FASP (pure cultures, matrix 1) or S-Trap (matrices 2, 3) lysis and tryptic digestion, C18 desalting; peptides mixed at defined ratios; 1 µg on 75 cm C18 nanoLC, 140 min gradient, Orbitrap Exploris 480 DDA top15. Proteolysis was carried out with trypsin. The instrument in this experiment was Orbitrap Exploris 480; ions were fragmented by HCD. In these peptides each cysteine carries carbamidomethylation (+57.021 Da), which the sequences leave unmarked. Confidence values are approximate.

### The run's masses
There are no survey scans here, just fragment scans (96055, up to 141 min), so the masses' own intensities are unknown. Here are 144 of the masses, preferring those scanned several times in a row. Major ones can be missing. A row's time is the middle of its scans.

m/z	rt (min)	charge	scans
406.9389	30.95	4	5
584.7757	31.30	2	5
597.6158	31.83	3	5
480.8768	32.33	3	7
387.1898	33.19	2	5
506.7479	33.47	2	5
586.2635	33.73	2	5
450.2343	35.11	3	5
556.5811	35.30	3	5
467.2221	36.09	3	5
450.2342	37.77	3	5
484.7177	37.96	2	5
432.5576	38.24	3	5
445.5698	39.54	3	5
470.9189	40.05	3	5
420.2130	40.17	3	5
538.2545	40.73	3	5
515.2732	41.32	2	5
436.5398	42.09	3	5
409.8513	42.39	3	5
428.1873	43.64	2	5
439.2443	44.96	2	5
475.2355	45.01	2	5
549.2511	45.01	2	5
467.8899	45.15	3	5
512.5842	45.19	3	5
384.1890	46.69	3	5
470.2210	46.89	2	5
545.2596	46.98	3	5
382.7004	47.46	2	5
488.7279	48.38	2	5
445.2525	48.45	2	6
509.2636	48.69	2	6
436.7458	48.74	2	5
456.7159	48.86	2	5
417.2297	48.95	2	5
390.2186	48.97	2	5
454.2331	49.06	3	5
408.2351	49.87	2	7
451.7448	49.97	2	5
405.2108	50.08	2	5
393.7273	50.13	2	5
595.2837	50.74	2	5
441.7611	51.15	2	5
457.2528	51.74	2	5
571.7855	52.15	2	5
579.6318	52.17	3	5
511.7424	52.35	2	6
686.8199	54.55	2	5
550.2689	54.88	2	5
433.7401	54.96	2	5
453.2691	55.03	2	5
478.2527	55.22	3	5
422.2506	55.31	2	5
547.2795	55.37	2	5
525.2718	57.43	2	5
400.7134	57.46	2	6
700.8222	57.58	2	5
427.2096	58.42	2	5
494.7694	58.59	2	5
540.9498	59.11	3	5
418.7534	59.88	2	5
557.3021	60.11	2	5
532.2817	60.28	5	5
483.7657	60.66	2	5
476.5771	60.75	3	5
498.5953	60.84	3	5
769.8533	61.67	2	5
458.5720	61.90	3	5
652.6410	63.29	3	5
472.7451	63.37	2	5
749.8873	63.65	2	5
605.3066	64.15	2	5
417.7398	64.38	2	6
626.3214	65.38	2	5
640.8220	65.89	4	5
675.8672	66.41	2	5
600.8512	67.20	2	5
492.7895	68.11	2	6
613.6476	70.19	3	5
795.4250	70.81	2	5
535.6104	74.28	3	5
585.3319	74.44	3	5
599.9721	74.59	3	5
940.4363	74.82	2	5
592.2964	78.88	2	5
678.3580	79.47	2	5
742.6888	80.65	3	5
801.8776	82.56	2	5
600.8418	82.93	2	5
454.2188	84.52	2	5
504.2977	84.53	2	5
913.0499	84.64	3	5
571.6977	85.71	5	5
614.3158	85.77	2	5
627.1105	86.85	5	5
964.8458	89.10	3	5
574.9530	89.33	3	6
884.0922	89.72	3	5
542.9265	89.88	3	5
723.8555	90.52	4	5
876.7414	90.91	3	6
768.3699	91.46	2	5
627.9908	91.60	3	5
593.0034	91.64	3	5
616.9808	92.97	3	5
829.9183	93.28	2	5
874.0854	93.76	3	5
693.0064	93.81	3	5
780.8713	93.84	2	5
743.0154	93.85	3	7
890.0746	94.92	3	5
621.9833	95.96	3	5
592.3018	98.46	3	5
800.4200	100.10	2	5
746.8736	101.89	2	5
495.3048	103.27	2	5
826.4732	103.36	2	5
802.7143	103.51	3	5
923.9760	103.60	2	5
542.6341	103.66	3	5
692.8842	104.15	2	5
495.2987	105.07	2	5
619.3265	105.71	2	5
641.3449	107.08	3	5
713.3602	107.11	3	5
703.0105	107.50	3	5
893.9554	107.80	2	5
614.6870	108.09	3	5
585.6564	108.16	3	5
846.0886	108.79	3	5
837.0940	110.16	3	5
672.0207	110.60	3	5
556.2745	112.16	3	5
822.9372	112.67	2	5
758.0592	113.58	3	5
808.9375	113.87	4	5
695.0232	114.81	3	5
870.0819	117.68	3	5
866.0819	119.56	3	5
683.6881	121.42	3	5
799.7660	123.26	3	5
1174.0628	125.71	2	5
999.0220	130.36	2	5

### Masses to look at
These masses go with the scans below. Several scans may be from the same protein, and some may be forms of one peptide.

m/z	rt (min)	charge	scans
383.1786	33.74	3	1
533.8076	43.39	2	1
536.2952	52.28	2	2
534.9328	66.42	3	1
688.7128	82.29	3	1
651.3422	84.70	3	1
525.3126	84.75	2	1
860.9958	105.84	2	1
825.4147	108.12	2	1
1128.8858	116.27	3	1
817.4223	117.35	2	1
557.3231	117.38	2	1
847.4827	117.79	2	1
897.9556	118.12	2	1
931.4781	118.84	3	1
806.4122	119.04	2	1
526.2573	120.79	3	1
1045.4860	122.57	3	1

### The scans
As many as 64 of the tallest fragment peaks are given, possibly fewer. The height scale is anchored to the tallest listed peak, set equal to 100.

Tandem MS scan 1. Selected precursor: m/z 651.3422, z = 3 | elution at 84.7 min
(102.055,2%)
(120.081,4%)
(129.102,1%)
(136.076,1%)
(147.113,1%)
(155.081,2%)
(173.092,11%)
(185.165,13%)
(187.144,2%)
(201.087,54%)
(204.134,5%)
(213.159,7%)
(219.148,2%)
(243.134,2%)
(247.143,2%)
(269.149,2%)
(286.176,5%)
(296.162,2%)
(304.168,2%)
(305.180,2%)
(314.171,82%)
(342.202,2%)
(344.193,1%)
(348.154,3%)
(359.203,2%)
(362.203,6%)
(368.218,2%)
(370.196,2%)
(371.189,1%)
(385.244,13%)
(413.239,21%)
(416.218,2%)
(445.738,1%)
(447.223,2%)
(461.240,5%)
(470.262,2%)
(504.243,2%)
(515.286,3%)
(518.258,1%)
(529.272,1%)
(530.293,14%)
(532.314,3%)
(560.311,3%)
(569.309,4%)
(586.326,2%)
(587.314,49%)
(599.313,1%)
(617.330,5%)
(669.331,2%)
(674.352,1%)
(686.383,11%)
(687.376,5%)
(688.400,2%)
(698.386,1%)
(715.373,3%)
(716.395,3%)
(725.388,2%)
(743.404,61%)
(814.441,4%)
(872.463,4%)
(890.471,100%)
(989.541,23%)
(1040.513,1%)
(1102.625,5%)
Match: not identified
A peptide near this m/z would explain some peaks: AELVFGVGPAGTGK, 2+, precursor 651.86. Ions: y1+ 147.113 | b2+ 201.087 | y2+ 204.134 | y3+ 305.180 | b3+ 314.171 | y4+ 362.203 | b4+ 413.239 | y6+ 530.293 | b5+ 560.311 | y7+ 587.314 | b6+ 617.330 | y8+ 686.383 | b7+ 716.395 | y9+ 743.404 | y10+ 890.471 | y11+ 989.541 | y12+ 1102.625

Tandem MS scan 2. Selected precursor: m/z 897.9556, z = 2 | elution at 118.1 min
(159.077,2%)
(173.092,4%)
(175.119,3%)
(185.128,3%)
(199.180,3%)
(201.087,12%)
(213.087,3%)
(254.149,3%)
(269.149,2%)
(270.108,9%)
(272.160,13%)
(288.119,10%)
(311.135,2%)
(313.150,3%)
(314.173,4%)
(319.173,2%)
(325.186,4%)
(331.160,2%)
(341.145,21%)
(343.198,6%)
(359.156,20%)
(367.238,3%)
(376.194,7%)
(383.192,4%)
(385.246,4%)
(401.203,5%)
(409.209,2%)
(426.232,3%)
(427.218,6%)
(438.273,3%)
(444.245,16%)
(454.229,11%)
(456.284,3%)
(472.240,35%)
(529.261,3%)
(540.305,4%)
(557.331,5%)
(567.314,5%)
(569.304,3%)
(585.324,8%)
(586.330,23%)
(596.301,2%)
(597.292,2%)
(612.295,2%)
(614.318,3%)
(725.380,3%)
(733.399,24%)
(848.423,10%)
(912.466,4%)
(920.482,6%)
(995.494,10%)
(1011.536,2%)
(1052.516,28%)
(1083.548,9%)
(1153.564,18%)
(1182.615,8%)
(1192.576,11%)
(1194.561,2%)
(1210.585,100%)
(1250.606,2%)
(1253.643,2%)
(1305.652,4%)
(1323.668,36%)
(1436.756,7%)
Match: AESALIGTGFDFPLGGSR (prob. 99%)
Source protein: Class I SAM-dependent methyltransferase (RL0795A, Q1ML64, Rhizobium johnstonii)
Peak identities: y12+ 1210.585 | y13+ 1323.668 | b5+ 472.240 | y10+ 1052.516 | y7+ 733.399 | y6+ 586.330 | b4-H2O+ 341.145 | b4+ 359.156 | y11+ 1153.564 | a5+ 444.245 | int SAL 272.160 | b2+ 201.087 | b5-H2O+ 454.229 | y12-H2O+ 1192.576 | b3+ 288.119 | y8+ 848.423 | y9+ 995.494 | b3-H2O+ 270.108 | b6+ 585.324 | y14+ 1436.756 | y4+ 376.194 | b6-H2O+ 567.314 | a6+ 557.331 | int ESAL 401.203 | int PLGG 325.186 | y13-H2O+ 1305.652 | int SALI 385.246 | a2+ 173.092 | int AL 185.128 | int SAL-H2O 254.149 | b8-H2O+ 725.380 | y6-NH3+ 569.304 | y1+ 175.119 | int SA 159.077 | y3+ 319.173 | a4+ 331.160
Likely interfering peptide: SVAENIVYGAFDVVQGK, 2+, precursor 898.46. Ions: b6+ 614.318 | y9+ 920.482 | y10+ 1083.548 | y11+ 1182.615

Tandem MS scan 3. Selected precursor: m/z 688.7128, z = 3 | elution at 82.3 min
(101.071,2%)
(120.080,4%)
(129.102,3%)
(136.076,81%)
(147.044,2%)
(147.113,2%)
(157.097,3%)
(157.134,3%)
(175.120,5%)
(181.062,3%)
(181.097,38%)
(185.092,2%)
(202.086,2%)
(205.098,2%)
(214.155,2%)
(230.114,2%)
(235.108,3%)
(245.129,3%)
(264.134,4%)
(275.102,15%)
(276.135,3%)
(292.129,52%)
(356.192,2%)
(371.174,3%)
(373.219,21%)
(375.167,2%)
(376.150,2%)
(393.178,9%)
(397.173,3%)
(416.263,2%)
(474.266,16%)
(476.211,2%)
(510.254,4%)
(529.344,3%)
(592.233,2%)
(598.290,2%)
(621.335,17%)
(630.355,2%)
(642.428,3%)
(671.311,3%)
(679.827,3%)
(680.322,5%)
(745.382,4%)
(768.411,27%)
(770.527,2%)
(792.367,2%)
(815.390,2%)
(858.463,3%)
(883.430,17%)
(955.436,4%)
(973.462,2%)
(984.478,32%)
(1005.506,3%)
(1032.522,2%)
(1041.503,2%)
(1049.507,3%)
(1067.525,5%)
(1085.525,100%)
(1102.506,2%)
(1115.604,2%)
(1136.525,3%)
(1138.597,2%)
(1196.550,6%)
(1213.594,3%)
Match: unassigned
A peptide near this m/z would explain some peaks: YQTTDFFTPTR, 2+, precursor 688.83. Ions: y1+ 175.120 | b2+ 292.129 | y3+ 373.219 | b3+ 393.178 | y4+ 474.266 | y5+ 621.335 | y7+ 883.430 | y8+ 984.478 | y9+ 1085.525

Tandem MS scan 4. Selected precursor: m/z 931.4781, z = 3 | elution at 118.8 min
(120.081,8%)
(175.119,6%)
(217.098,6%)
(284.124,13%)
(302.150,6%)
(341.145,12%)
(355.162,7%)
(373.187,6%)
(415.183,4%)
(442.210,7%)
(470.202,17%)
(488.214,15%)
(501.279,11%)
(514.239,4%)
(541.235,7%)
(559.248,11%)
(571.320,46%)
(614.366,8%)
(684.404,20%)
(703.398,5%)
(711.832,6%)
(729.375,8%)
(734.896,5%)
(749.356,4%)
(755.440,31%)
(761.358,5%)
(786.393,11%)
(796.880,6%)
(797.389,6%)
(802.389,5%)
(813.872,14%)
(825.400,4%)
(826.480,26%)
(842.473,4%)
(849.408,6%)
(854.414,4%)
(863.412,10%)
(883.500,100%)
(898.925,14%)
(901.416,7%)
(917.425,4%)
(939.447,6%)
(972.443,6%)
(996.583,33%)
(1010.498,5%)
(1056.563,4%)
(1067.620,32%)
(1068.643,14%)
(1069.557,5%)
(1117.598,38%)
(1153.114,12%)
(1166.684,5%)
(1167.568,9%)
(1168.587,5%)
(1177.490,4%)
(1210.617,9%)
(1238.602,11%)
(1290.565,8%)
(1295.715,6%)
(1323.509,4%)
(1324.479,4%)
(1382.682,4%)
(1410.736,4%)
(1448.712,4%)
Match: FGPADAPGDDRIAVDEVALGAALPEIGR (prob. 99%)
Source protein: 4-hydroxythreonine-4-phosphate dehydrogenase (pdxA2, Q1M8R0, Rhizobium johnstonii)
Peak identities: y9+ 883.500 | y5+ 571.320 | y22++ 1117.598 | y10+ 996.583 | y11+ 1067.620 | y7+ 755.440 | y8+ 826.480 | y6+ 684.404 | b5-H2O+ 470.202 | b5+ 488.214 | b18++ 898.925 | b16++ 813.872 | int PAD 284.124 | y23++ 1153.114 | int GPAD 341.145 | b6+ 559.248 | b17++ 863.412 | y24++ 1210.617 | imm F 120.081 | int PADA 355.162 | b6-H2O+ 541.235 | y1+ 175.119 | b3+ 302.150 | y13+ 1295.715 | b4+ 373.187 | y12+ 1166.684 | b21-H2O++ 1010.498 | b15++ 749.356 | b14+ 1382.682 | int AVDE 415.183 | b17-H2O++ 854.414

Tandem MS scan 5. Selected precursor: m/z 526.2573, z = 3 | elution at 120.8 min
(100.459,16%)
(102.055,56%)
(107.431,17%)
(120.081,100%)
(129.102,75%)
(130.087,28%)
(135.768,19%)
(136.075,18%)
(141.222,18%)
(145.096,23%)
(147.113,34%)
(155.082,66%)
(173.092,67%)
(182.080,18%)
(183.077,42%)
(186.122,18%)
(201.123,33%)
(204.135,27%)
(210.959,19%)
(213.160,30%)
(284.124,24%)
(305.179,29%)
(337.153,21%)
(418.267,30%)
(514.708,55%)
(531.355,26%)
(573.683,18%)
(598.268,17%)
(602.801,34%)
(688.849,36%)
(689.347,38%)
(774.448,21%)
Match: unassigned

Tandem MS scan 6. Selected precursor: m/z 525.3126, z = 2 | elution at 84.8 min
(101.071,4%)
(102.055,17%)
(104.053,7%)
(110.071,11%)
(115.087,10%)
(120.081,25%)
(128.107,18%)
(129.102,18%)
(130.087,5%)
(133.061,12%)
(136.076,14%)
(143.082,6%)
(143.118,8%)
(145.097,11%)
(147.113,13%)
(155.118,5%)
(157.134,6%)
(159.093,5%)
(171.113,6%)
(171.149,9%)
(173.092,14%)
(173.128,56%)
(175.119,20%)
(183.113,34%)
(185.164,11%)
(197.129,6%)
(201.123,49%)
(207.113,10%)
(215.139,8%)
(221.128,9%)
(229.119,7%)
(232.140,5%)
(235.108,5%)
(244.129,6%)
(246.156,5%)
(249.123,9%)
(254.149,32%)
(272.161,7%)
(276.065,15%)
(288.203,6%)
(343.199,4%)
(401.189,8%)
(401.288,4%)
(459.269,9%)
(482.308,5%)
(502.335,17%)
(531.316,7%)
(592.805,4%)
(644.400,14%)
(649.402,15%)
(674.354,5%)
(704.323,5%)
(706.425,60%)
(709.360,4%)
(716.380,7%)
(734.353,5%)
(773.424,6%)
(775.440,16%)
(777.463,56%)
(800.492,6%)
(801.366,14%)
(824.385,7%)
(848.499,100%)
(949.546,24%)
Match: VTAAGFTILR picked at isotope +1 (prob. 99%)
Source protein: Class I SAM-dependent methyltransferase (RL0795A, Q1ML64, Rhizobium johnstonii)
Peak identities: y8+ 848.499 | y6+ 706.425 | a2+ 173.128 | y7+ 777.463 | b2+ 201.123 | b2-H2O+ 183.113 | b3-H2O+ 254.149 | imm F 120.081 | y9+ 949.546 | y1+ 175.119 | y4+ 502.335 | y5+ 649.402 | int TA 173.092 | int TA-CO 145.097 | int AA-CO 115.087 | int FT 249.123 | int FT-CO 221.128 | int TI 215.139 | b3+ 272.161 | int AA 143.082 | y2+ 288.203 | int TI-H2O 197.129 | int TAA 244.129 | y3+ 401.288 | b4+ 343.199

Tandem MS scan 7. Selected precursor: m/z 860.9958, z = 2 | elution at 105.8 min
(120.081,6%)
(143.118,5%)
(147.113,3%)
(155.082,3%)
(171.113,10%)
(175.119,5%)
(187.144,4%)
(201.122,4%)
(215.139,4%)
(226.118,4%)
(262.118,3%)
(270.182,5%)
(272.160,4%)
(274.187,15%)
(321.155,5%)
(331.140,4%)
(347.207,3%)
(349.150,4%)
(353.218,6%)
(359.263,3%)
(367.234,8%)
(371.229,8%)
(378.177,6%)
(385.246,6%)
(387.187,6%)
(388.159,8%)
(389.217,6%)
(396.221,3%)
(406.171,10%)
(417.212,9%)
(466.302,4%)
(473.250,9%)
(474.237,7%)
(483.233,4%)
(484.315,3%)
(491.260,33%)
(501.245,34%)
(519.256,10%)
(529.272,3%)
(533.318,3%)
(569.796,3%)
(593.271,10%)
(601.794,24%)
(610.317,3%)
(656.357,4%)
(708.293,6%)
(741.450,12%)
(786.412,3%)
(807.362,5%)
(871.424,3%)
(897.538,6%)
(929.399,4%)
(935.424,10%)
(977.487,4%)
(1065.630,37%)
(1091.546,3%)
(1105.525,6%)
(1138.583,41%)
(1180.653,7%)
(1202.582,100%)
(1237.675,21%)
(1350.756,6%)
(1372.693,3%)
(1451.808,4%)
Match: VAVTLGDPAGVGPEVIVK (prob. 99%)
Source protein: 4-hydroxythreonine-4-phosphate dehydrogenase (pdxA2, Q1M8R0, Rhizobium johnstonii)
Peak identities: y11+ 1065.630 | y13+ 1237.675 | y7+ 741.450 | b2+ 171.113 | b4+ 371.229 | y12+ 1180.653 | int TLGD 387.187 | b4-H2O+ 353.218 | y14+ 1350.756 | y9+ 897.538 | int AVTL 385.246 | b3+ 270.182 | a2+ 143.118 | b5-H2O+ 466.302 | b7+ 656.357 | int PAG 226.118 | int AVT 272.160 | y15+ 1451.808 | b5+ 484.315 | y11++ 533.318 | y3+ 359.263 | y1+ 147.113
Likely interfering peptide: GSGFGIPGIQVDGM[Oxidation]DVR, 2+, precursor 860.92. Ions: y1+ 175.119 | y2+ 274.187 | b4+ 349.150 | b5+ 406.171 | b6+ 519.256 | y5+ 593.271 | y6+ 708.293 | b9+ 786.412 | y7+ 807.362 | y8+ 935.424 | y10+ 1105.525 | y11+ 1202.582 | y13+ 1372.693

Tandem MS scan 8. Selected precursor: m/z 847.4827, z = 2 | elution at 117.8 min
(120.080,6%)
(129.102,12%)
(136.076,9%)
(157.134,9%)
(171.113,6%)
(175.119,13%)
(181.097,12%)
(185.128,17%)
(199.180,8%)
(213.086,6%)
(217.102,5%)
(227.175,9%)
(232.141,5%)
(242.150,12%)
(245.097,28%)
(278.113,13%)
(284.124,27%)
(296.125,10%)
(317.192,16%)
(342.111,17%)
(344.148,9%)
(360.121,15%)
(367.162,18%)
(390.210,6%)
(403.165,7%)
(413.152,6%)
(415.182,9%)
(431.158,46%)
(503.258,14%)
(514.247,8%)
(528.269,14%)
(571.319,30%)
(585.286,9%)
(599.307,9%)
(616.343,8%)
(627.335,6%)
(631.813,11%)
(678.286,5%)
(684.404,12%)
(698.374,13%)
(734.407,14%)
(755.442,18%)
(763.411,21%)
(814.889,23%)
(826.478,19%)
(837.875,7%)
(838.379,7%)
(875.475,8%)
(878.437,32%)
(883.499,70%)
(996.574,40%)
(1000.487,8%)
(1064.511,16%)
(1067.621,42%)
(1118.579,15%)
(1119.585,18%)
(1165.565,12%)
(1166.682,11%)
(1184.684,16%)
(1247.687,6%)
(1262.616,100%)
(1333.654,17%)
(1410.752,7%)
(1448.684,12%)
Compared with scan 4, this peptide measures about 1098.46 Da lighter. Shared peaks include that scan's y5+, y6+, y7+, y8+, y9+, y10+, y11+ and y12+.
Match: IAVDEVALGAALPEIGR (prob. 99%)
Source protein: 4-hydroxythreonine-4-phosphate dehydrogenase (pdxA2, Q1M8R0, Rhizobium johnstonii)
Peak identities: y9+ 883.499 | y11+ 1067.621 | y10+ 996.574 | y5+ 571.319 | y8+ 826.478 | y7+ 755.442 | b2+ 185.128 | b5+ 528.269 | b7+ 698.374 | y1+ 175.119 | int ALG 242.150 | y6+ 684.404 | y12+ 1166.682 | int AVDE 415.182 | a2+ 157.134 | int VDE 344.148 | y14+ 1410.752 | b6+ 627.335 | y2+ 232.141
Likely interfering peptide: M[Oxidation]PDAPTWDFIADAAR, 2+, precursor 846.89. Ions: b2+ 245.097 | y3+ 317.192 | b3+ 360.121 | b4+ 431.158 | y5+ 503.258 | y6+ 616.343 | y7+ 763.411 | y8+ 878.437 | y9+ 1064.511 | y10+ 1165.565 | y11+ 1262.616 | y12+ 1333.654 | y13+ 1448.684

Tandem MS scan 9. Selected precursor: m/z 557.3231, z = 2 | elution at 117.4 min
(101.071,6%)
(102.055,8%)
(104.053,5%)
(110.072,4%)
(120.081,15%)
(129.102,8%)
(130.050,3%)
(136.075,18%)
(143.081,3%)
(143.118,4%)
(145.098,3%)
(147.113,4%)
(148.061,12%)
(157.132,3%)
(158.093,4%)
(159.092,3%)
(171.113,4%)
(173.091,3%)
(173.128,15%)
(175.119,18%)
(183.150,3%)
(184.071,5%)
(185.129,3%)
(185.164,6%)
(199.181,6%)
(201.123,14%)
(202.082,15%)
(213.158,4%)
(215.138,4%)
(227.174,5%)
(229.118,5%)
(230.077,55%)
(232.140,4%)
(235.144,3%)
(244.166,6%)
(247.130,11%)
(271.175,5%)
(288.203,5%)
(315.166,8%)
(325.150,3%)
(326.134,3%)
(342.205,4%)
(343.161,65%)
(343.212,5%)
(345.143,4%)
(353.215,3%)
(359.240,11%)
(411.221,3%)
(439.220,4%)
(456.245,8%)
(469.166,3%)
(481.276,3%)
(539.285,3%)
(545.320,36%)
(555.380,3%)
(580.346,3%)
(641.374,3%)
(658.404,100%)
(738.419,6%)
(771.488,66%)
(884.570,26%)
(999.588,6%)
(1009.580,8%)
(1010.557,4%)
Match: NDLILWALR (prob. 99%)
Source protein: Class I SAM-dependent methyltransferase (RL0795A, Q1ML64, Rhizobium johnstonii)
Peak identities: y5+ 658.404 | y6+ 771.488 | b3+ 343.161 | b2+ 230.077 | y4+ 545.320 | y7+ 884.570 | y1+ 175.119 | a2+ 202.082 | int DL-CO 201.123 | y3+ 359.240 | a3+ 315.166 | b4+ 456.245 | int LI-CO 199.181 | int DL 229.118 | int LI 227.174 | y2+ 288.203 | y2-NH3+ 271.175 | int DLI 342.205 | y1-NH3+ 158.093 | b4-NH3+ 439.220 | b3-NH3+ 326.134 | int AL 185.129 | y5-NH3+ 641.374 | imm W 159.092 | b3-H2O+ 325.150 | int AL-CO 157.132

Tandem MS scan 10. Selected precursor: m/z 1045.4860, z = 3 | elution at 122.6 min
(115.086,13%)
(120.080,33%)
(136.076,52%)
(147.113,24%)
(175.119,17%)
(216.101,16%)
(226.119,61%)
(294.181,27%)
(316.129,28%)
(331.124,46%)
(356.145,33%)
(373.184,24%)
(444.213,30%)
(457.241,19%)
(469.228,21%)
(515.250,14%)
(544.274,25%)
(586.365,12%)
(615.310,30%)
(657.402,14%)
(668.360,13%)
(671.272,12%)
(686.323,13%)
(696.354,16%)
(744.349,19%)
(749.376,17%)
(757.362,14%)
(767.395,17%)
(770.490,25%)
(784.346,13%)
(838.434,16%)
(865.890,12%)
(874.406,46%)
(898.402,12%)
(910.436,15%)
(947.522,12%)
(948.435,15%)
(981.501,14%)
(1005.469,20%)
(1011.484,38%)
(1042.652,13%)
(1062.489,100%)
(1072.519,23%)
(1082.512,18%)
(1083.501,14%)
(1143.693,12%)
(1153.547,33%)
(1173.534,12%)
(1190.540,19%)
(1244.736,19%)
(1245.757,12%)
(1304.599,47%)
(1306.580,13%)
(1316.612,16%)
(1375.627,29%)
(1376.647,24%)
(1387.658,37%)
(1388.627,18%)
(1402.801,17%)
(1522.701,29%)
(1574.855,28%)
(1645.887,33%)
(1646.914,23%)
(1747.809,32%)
Match: WEPEEIGGIAAYAPQFANQGGGFEASYFK (prob. 99%)
Source protein: Class I SAM-dependent methyltransferase (RL0795A, Q1ML64, Rhizobium johnstonii)
Peak identities: y10+ 1062.489 | int PQ 226.119 | imm Y 136.076 | y12+ 1304.599 | y16++ 874.406 | b9+ 1011.484 | b13+ 1387.658 | b11+ 1153.547 | imm F 120.080 | int EPE 356.145 | y16+ 1747.809 | y5+ 615.310 | y14+ 1522.701 | y13+ 1375.627 | b2+ 316.129 | y2+ 294.181 | y4+ 544.274 | y1+ 147.113 | int PQF 373.184 | int PEEI 469.228 | y9+ 1005.469 | y6+ 744.349 | y3+ 457.241 | y11+ 1190.540 | b10+ 1082.512 | b12+ 1316.612 | y8+ 948.435 | b6+ 784.346 | int PQFANQ 686.323 | b8+ 898.402 | y11-NH3+ 1173.534 | y16-NH3++ 865.890 | b5+ 671.272

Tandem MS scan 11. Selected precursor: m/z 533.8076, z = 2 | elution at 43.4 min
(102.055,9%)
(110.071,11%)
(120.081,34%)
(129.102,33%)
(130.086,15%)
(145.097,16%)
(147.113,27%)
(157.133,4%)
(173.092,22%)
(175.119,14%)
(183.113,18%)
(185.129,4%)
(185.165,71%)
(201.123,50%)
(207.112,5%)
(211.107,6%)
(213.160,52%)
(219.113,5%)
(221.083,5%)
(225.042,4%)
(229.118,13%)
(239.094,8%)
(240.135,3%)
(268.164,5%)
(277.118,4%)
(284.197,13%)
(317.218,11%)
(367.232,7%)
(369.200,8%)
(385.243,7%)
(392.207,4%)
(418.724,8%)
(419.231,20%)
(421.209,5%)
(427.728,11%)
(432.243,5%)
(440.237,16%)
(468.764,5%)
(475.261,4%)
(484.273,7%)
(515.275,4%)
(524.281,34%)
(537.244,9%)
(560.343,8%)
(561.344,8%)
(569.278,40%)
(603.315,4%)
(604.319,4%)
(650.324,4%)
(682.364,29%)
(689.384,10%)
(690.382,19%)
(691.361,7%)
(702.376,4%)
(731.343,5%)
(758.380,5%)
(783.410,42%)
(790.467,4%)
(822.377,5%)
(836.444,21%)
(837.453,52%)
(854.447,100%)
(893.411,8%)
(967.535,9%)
Match: VLATIEAGHR (prob. 90%)
Source protein: 4-hydroxythreonine-4-phosphate dehydrogenase (pdxA2, Q1M8R0, Rhizobium johnstonii)
Peak identities: y8+ 854.447 | a2+ 185.165 | b2+ 213.160 | y7+ 783.410 | y5+ 569.278 | y6+ 682.364 | int AT 173.092 | y8-H2O+ 836.444 | y4+ 440.237 | int AT-CO 145.097 | y1+ 175.119 | b3+ 284.197 | imm H 110.071 | y8++ 427.728 | y9+ 967.535 | imm E 102.055 | y8-H2O++ 418.724 | y3+ 369.200 | b4-H2O+ 367.232 | b4+ 385.243 | y9++ 484.273 | y9-H2O++ 475.261 | int LA-CO 157.133 | int LA 185.129 | y7++ 392.207
Likely interfering peptide: EVFEKDGIK, 2+, precursor 532.78. Ions: y1+ 147.113 | b2+ 229.118 | y3+ 317.218 | y4+ 432.243 | y5+ 560.343 | y6+ 689.384

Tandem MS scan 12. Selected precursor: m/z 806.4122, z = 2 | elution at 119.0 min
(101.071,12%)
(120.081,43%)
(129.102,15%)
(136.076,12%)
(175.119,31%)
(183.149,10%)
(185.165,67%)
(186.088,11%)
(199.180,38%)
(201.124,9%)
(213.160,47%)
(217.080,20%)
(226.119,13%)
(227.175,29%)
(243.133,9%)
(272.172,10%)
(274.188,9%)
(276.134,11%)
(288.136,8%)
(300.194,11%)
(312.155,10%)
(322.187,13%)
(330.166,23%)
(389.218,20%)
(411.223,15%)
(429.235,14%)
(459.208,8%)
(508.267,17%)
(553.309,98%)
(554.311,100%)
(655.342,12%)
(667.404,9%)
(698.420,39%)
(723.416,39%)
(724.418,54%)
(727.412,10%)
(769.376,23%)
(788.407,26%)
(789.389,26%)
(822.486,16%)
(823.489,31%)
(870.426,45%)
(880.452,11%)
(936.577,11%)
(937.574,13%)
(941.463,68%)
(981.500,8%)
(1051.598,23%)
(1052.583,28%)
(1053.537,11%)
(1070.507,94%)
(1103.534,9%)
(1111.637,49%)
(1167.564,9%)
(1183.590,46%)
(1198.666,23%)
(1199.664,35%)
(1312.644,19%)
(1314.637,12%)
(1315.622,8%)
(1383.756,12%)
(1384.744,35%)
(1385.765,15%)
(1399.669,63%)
Match: VLSELEATNFWFR (prob. 99%)
Source protein: Class I SAM-dependent methyltransferase (RL0795A, Q1ML64, Rhizobium johnstonii)
Peak identities: y8+ 1070.507 | y7+ 941.463 | a2+ 185.165 | y11+ 1399.669 | b2+ 213.160 | y9+ 1183.590 | y6+ 870.426 | imm F 120.081 | y1+ 175.119 | int LSE 330.166 | y5+ 769.376 | y10+ 1312.644 | y3+ 508.267 | b4-H2O+ 411.223 | b4+ 429.235 | y2+ 322.187 | y4+ 655.342 | b3+ 300.194 | int LSE-H2O 312.155 | int SELE 459.208
Likely interfering peptide: LPNEDAQSFVFDATSLFDRDK, 3+, precursor 805.72. Ions: y7+ 880.452 | y8+ 981.500 | y10+ 1167.564 | y11+ 1314.637

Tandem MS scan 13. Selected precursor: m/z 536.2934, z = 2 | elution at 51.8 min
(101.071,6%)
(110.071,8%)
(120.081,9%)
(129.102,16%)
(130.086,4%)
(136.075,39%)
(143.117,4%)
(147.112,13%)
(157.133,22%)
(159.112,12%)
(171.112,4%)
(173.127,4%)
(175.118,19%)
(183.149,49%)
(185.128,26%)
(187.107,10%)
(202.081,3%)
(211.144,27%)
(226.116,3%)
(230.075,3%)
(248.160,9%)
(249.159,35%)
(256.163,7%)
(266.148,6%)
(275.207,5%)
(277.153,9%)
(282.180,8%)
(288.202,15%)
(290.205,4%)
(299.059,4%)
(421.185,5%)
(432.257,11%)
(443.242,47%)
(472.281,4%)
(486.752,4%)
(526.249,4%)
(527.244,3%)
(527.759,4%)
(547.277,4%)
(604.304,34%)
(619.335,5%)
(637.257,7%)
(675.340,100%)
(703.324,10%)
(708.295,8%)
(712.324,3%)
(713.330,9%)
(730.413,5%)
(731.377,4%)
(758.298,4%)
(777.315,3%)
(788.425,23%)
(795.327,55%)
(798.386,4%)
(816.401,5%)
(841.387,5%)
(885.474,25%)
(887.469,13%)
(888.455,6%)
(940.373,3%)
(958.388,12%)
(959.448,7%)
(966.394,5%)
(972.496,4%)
Match: VSPIAGDASVR (prob. 99%)
Source protein: 4-hydroxythreonine-4-phosphate dehydrogenase (pdxA2, Q1M8R0, Rhizobium johnstonii)
Peak identities: y7+ 675.340 | y9++ 443.242 | y6+ 604.304 | y9+ 885.474 | y8+ 788.425 | y1+ 175.118 | a2+ 159.112 | y4+ 432.257 | b2+ 187.107 | int PIA 282.180 | a3+ 256.163 | b3-H2O+ 266.148 | b9+ 798.386 | y5+ 547.277 | y10++ 486.752 | y10+ 972.496
Likely interfering peptide: LYSATDMDR, 2+, precursor 536.24. Ions: b2+ 277.153 | y3+ 421.185 | y5+ 637.257 | y6+ 708.295 | y7+ 795.327 | y8+ 958.388

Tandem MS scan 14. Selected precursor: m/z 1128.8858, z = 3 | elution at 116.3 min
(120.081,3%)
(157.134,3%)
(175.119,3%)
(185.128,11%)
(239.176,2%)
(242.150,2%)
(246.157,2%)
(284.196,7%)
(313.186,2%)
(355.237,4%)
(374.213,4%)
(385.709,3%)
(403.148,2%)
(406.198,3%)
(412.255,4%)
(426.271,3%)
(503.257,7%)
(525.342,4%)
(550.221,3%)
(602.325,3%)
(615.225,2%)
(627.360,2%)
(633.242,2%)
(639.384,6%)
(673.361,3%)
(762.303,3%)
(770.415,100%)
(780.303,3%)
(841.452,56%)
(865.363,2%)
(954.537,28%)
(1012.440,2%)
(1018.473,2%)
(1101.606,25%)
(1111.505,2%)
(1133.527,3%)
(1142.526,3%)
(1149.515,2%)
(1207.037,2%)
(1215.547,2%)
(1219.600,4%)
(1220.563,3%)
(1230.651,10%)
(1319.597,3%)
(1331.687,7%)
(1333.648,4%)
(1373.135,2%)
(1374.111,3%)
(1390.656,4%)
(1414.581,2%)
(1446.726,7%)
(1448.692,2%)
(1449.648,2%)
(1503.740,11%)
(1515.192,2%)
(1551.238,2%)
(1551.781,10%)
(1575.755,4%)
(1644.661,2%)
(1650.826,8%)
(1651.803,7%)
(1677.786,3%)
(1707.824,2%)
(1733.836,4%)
Match: IAVAGLNPHCGENGLFGTEDTEFLAPAVEQAR picked at isotope +1 (prob. 99%)
Source protein: 4-hydroxythreonine-4-phosphate dehydrogenase (pdxA2, Q1M8R0, Rhizobium johnstonii)
Peak identities: y7+ 770.415 | y8+ 841.452 | y9+ 954.537 | y10+ 1101.606 | b2+ 185.128 | b15+ 1503.740 | y11+ 1230.651 | b16+ 1650.826 | y13+ 1446.726 | y4+ 503.257 | y12+ 1331.687 | b3+ 284.196 | b7+ 639.384 | b6+ 525.342 | y16+ 1733.836 | b4+ 355.237 | b5+ 412.255 | y3+ 374.213 | y14+ 1575.755 | b14+ 1390.656 | b12+ 1219.600 | b13+ 1333.648 | y7++ 385.709 | y5+ 602.325 | y1+ 175.119 | y6+ 673.361 | imm F 120.081 | a2+ 157.134 | y25++ 1373.135 | b23++ 1215.547 | b17+ 1707.824 | b23-NH3++ 1207.037 | y28++ 1515.192 | int AVA 242.150 | int GTED 403.148 | b20-NH3++ 1018.473 | y2+ 246.157

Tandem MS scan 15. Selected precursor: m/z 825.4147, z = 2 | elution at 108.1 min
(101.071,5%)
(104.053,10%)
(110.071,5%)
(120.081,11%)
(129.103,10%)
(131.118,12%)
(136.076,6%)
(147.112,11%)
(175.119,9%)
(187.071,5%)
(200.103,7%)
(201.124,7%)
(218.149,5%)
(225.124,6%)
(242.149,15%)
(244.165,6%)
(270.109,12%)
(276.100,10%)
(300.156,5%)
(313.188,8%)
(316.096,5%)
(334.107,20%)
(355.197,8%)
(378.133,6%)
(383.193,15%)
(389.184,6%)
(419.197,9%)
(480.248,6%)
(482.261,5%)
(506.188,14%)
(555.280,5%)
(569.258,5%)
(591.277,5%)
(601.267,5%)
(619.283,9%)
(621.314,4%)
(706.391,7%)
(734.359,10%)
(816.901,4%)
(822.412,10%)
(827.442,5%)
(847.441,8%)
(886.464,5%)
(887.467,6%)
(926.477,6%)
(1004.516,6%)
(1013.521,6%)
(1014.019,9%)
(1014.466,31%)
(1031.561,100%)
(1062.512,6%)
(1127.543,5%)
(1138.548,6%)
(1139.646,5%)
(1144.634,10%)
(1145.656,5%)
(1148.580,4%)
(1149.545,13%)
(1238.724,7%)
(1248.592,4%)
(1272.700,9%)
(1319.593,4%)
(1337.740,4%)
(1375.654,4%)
Match: TEM[Oxidation]QLPSLLNNAFR (prob. 90%)
Source protein: Class I SAM-dependent methyltransferase (RL0795A, Q1ML64, Rhizobium johnstonii)
Peak identities: y9+ 1031.561 | b4+ 506.188 | imm F 120.081 | imm M 104.053 | y10+ 1144.634 | y11+ 1272.700 | y1+ 175.119 | b5+ 619.283 | int M[Oxidation]QL 389.184 | b3+ 378.133 | b5-H2O+ 601.267 | imm Q 101.071 | a5+ 591.277 | b5-CH4SO+ 555.280 | y5+ 621.314 | precursor-NH3++ 816.901

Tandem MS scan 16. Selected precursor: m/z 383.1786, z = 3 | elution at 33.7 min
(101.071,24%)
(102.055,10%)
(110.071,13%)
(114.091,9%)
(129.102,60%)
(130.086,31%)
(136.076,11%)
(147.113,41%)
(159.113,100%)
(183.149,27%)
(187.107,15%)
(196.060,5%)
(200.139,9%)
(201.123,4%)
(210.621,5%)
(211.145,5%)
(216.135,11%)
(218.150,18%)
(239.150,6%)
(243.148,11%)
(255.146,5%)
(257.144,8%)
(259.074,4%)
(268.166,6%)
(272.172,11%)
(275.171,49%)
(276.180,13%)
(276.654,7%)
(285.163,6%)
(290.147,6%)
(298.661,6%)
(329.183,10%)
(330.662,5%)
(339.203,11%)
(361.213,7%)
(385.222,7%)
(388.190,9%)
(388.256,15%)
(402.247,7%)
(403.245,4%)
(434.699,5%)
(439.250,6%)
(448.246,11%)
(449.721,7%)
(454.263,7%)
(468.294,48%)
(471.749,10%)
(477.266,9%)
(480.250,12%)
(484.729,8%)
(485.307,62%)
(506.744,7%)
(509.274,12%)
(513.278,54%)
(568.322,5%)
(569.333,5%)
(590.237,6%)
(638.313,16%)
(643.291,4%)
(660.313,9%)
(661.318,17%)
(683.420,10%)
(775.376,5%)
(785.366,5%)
Match: not identified
A peptide near this m/z would explain some peaks: VREQM[Oxidation]PIGAK, 3+, precursor 382.21. Ions: y1+ 147.113 | y2+ 218.150 | y3+ 275.171 | b3+ 385.222 | y4+ 388.256 | y5+ 485.307 | b4+ 513.278 | b5+ 660.313

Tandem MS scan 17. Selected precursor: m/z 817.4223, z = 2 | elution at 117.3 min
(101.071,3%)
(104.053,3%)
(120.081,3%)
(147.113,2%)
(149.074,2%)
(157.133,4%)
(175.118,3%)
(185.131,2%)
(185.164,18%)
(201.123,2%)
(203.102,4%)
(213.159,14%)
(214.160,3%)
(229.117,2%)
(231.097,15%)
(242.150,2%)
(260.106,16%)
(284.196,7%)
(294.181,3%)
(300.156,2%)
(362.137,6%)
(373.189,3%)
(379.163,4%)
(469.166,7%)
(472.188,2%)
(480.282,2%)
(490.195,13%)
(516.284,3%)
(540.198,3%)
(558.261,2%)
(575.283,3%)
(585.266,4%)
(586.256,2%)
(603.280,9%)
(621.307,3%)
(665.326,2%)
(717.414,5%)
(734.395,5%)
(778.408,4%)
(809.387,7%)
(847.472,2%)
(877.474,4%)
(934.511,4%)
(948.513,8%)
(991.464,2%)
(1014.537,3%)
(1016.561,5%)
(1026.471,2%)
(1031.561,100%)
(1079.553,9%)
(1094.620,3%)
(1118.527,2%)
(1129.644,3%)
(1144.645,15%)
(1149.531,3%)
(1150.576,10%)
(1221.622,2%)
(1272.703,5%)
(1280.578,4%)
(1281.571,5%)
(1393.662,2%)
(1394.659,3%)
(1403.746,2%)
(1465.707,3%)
Compared with scan 15, the neutral mass is about 15.98 Da lighter. Recurring here: that scan's y1+, y5+, y9+, y10+ and y11+. Moved by the same mass: scan 15's b4+ to 490.195.
Match: TEMQLPSLLNNAFR (prob. 99%)
Source protein: Class I SAM-dependent methyltransferase (RL0795A, Q1ML64, Rhizobium johnstonii)
Peak identities: y9+ 1031.561 | int MQ 260.106 | b2+ 231.097 | y10+ 1144.645 | b4+ 490.195 | b5+ 603.280 | b3+ 362.137 | y11+ 1272.703 | y6+ 734.395 | y8+ 934.511 | b5-H2O+ 585.266 | a2+ 203.102 | imm F 120.081 | y5+ 621.307 | imm M 104.053 | y1+ 175.118 | int MQL 373.189 | a5+ 575.283 | y9++ 516.284 | imm Q 101.071 | y9-NH3+ 1014.537 | int SL 201.123 | y7+ 847.472 | y12+ 1403.746 | b5-NH3+ 586.256 | int QL 242.150 | b4-H2O+ 472.188
Likely interfering peptide: LVALDNEDLAIMSAHMQDSVFK, 3+, precursor 816.40. Ions: y1+ 147.113 | b2+ 213.159 | b3+ 284.196 | y2+ 294.181 | y4+ 480.282 | y8+ 991.464 | y10+ 1149.531 | y11+ 1280.578 | y12+ 1393.662

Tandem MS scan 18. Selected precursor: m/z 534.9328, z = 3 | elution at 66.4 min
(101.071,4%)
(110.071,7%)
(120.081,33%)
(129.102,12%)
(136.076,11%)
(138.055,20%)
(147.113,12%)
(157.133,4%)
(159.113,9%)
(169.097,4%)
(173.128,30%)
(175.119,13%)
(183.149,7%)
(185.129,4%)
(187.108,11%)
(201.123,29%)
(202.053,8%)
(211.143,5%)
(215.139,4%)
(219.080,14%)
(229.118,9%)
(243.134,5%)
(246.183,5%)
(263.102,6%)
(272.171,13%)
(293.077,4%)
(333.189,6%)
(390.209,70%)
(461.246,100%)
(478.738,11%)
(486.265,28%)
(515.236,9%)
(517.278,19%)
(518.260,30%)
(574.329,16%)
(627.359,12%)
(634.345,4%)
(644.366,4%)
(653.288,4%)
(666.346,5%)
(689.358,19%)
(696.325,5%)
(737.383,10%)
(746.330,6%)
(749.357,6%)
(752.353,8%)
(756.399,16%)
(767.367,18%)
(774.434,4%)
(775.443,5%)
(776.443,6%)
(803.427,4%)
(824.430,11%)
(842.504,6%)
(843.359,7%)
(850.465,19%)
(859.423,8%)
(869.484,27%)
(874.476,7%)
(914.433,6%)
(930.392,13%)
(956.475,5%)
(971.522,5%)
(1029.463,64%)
Match: VSVDHGTAFDIAGTGR (prob. 99%)
Source protein: 4-hydroxythreonine-4-phosphate dehydrogenase (pdxA2, Q1M8R0, Rhizobium johnstonii)
Peak identities: y5+ 461.246 | y4+ 390.209 | b10+ 1029.463 | imm F 120.081 | int DI-CO 201.123 | y7+ 689.358 | b8+ 767.367 | y6+ 574.329 | y1+ 175.119 | b2+ 187.108 | a2+ 159.113 | b10++ 515.236 | int DI 229.118 | y15++ 752.353 | imm H 110.071 | y3+ 333.189 | b8-H2O+ 749.357 | int FD 263.102 | b9+ 914.433 | b7+ 696.325 | int IA-CO 157.133 | int IA 185.129 | b2-H2O+ 169.097

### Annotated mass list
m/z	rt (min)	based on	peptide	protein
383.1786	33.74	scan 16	not assigned	-
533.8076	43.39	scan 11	VLATIEAGHR	pdxA2
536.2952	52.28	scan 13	VSPIAGDASVR	pdxA2
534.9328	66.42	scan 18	VSVDHGTAFDIAGTGR	pdxA2
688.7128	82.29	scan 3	not assigned	-
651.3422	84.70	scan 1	not assigned	-
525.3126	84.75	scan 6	VTAAGFTILR picked at isotope +1	Class I SAM-dependent methyltransferase (Q1ML64)
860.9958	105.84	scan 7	VAVTLGDPAGVGPEVIVK	pdxA2
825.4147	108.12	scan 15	TEM[Oxidation]QLPSLLNNAFR	Class I SAM-dependent methyltransferase (Q1ML64)
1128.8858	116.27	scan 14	IAVAGLNPHCGENGLFGTEDTEFLAPAVEQAR picked at isotope +1	pdxA2
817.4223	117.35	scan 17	TEMQLPSLLNNAFR	Class I SAM-dependent methyltransferase (Q1ML64)
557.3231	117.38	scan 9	NDLILWALR	Class I SAM-dependent methyltransferase (Q1ML64)
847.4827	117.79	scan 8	IAVDEVALGAALPEIGR	pdxA2
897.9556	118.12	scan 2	AESALIGTGFDFPLGGSR	Class I SAM-dependent methyltransferase (Q1ML64)
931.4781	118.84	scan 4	FGPADAPGDDRIAVDEVALGAALPEIGR	pdxA2
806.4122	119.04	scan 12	VLSELEATNFWFR	Class I SAM-dependent methyltransferase (Q1ML64)
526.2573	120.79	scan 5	not assigned	-
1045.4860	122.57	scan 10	WEPEEIGGIAAYAPQFANQGGGFEASYFK	Class I SAM-dependent methyltransferase (Q1ML64)

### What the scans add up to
- Scans 2, 6, 9, 10, 12, 15 and 17: 6 peptides of Class I SAM-dependent methyltransferase (RL0795A, Q1ML64, Rhizobium johnstonii). These scans cover residues 26-67, 70-78, 211-220, 251-264 and 269-286 of its 293 residues.
- Scans 4, 7, 8, 11, 13, 14 and 18: 7 peptides of 4-hydroxythreonine-4-phosphate dehydrogenase (pdxA2, Q1M8R0, Rhizobium johnstonii). These scans cover residues 7-24, 59-97, 179-188, 199-230 and 289-304 of its 328 residues.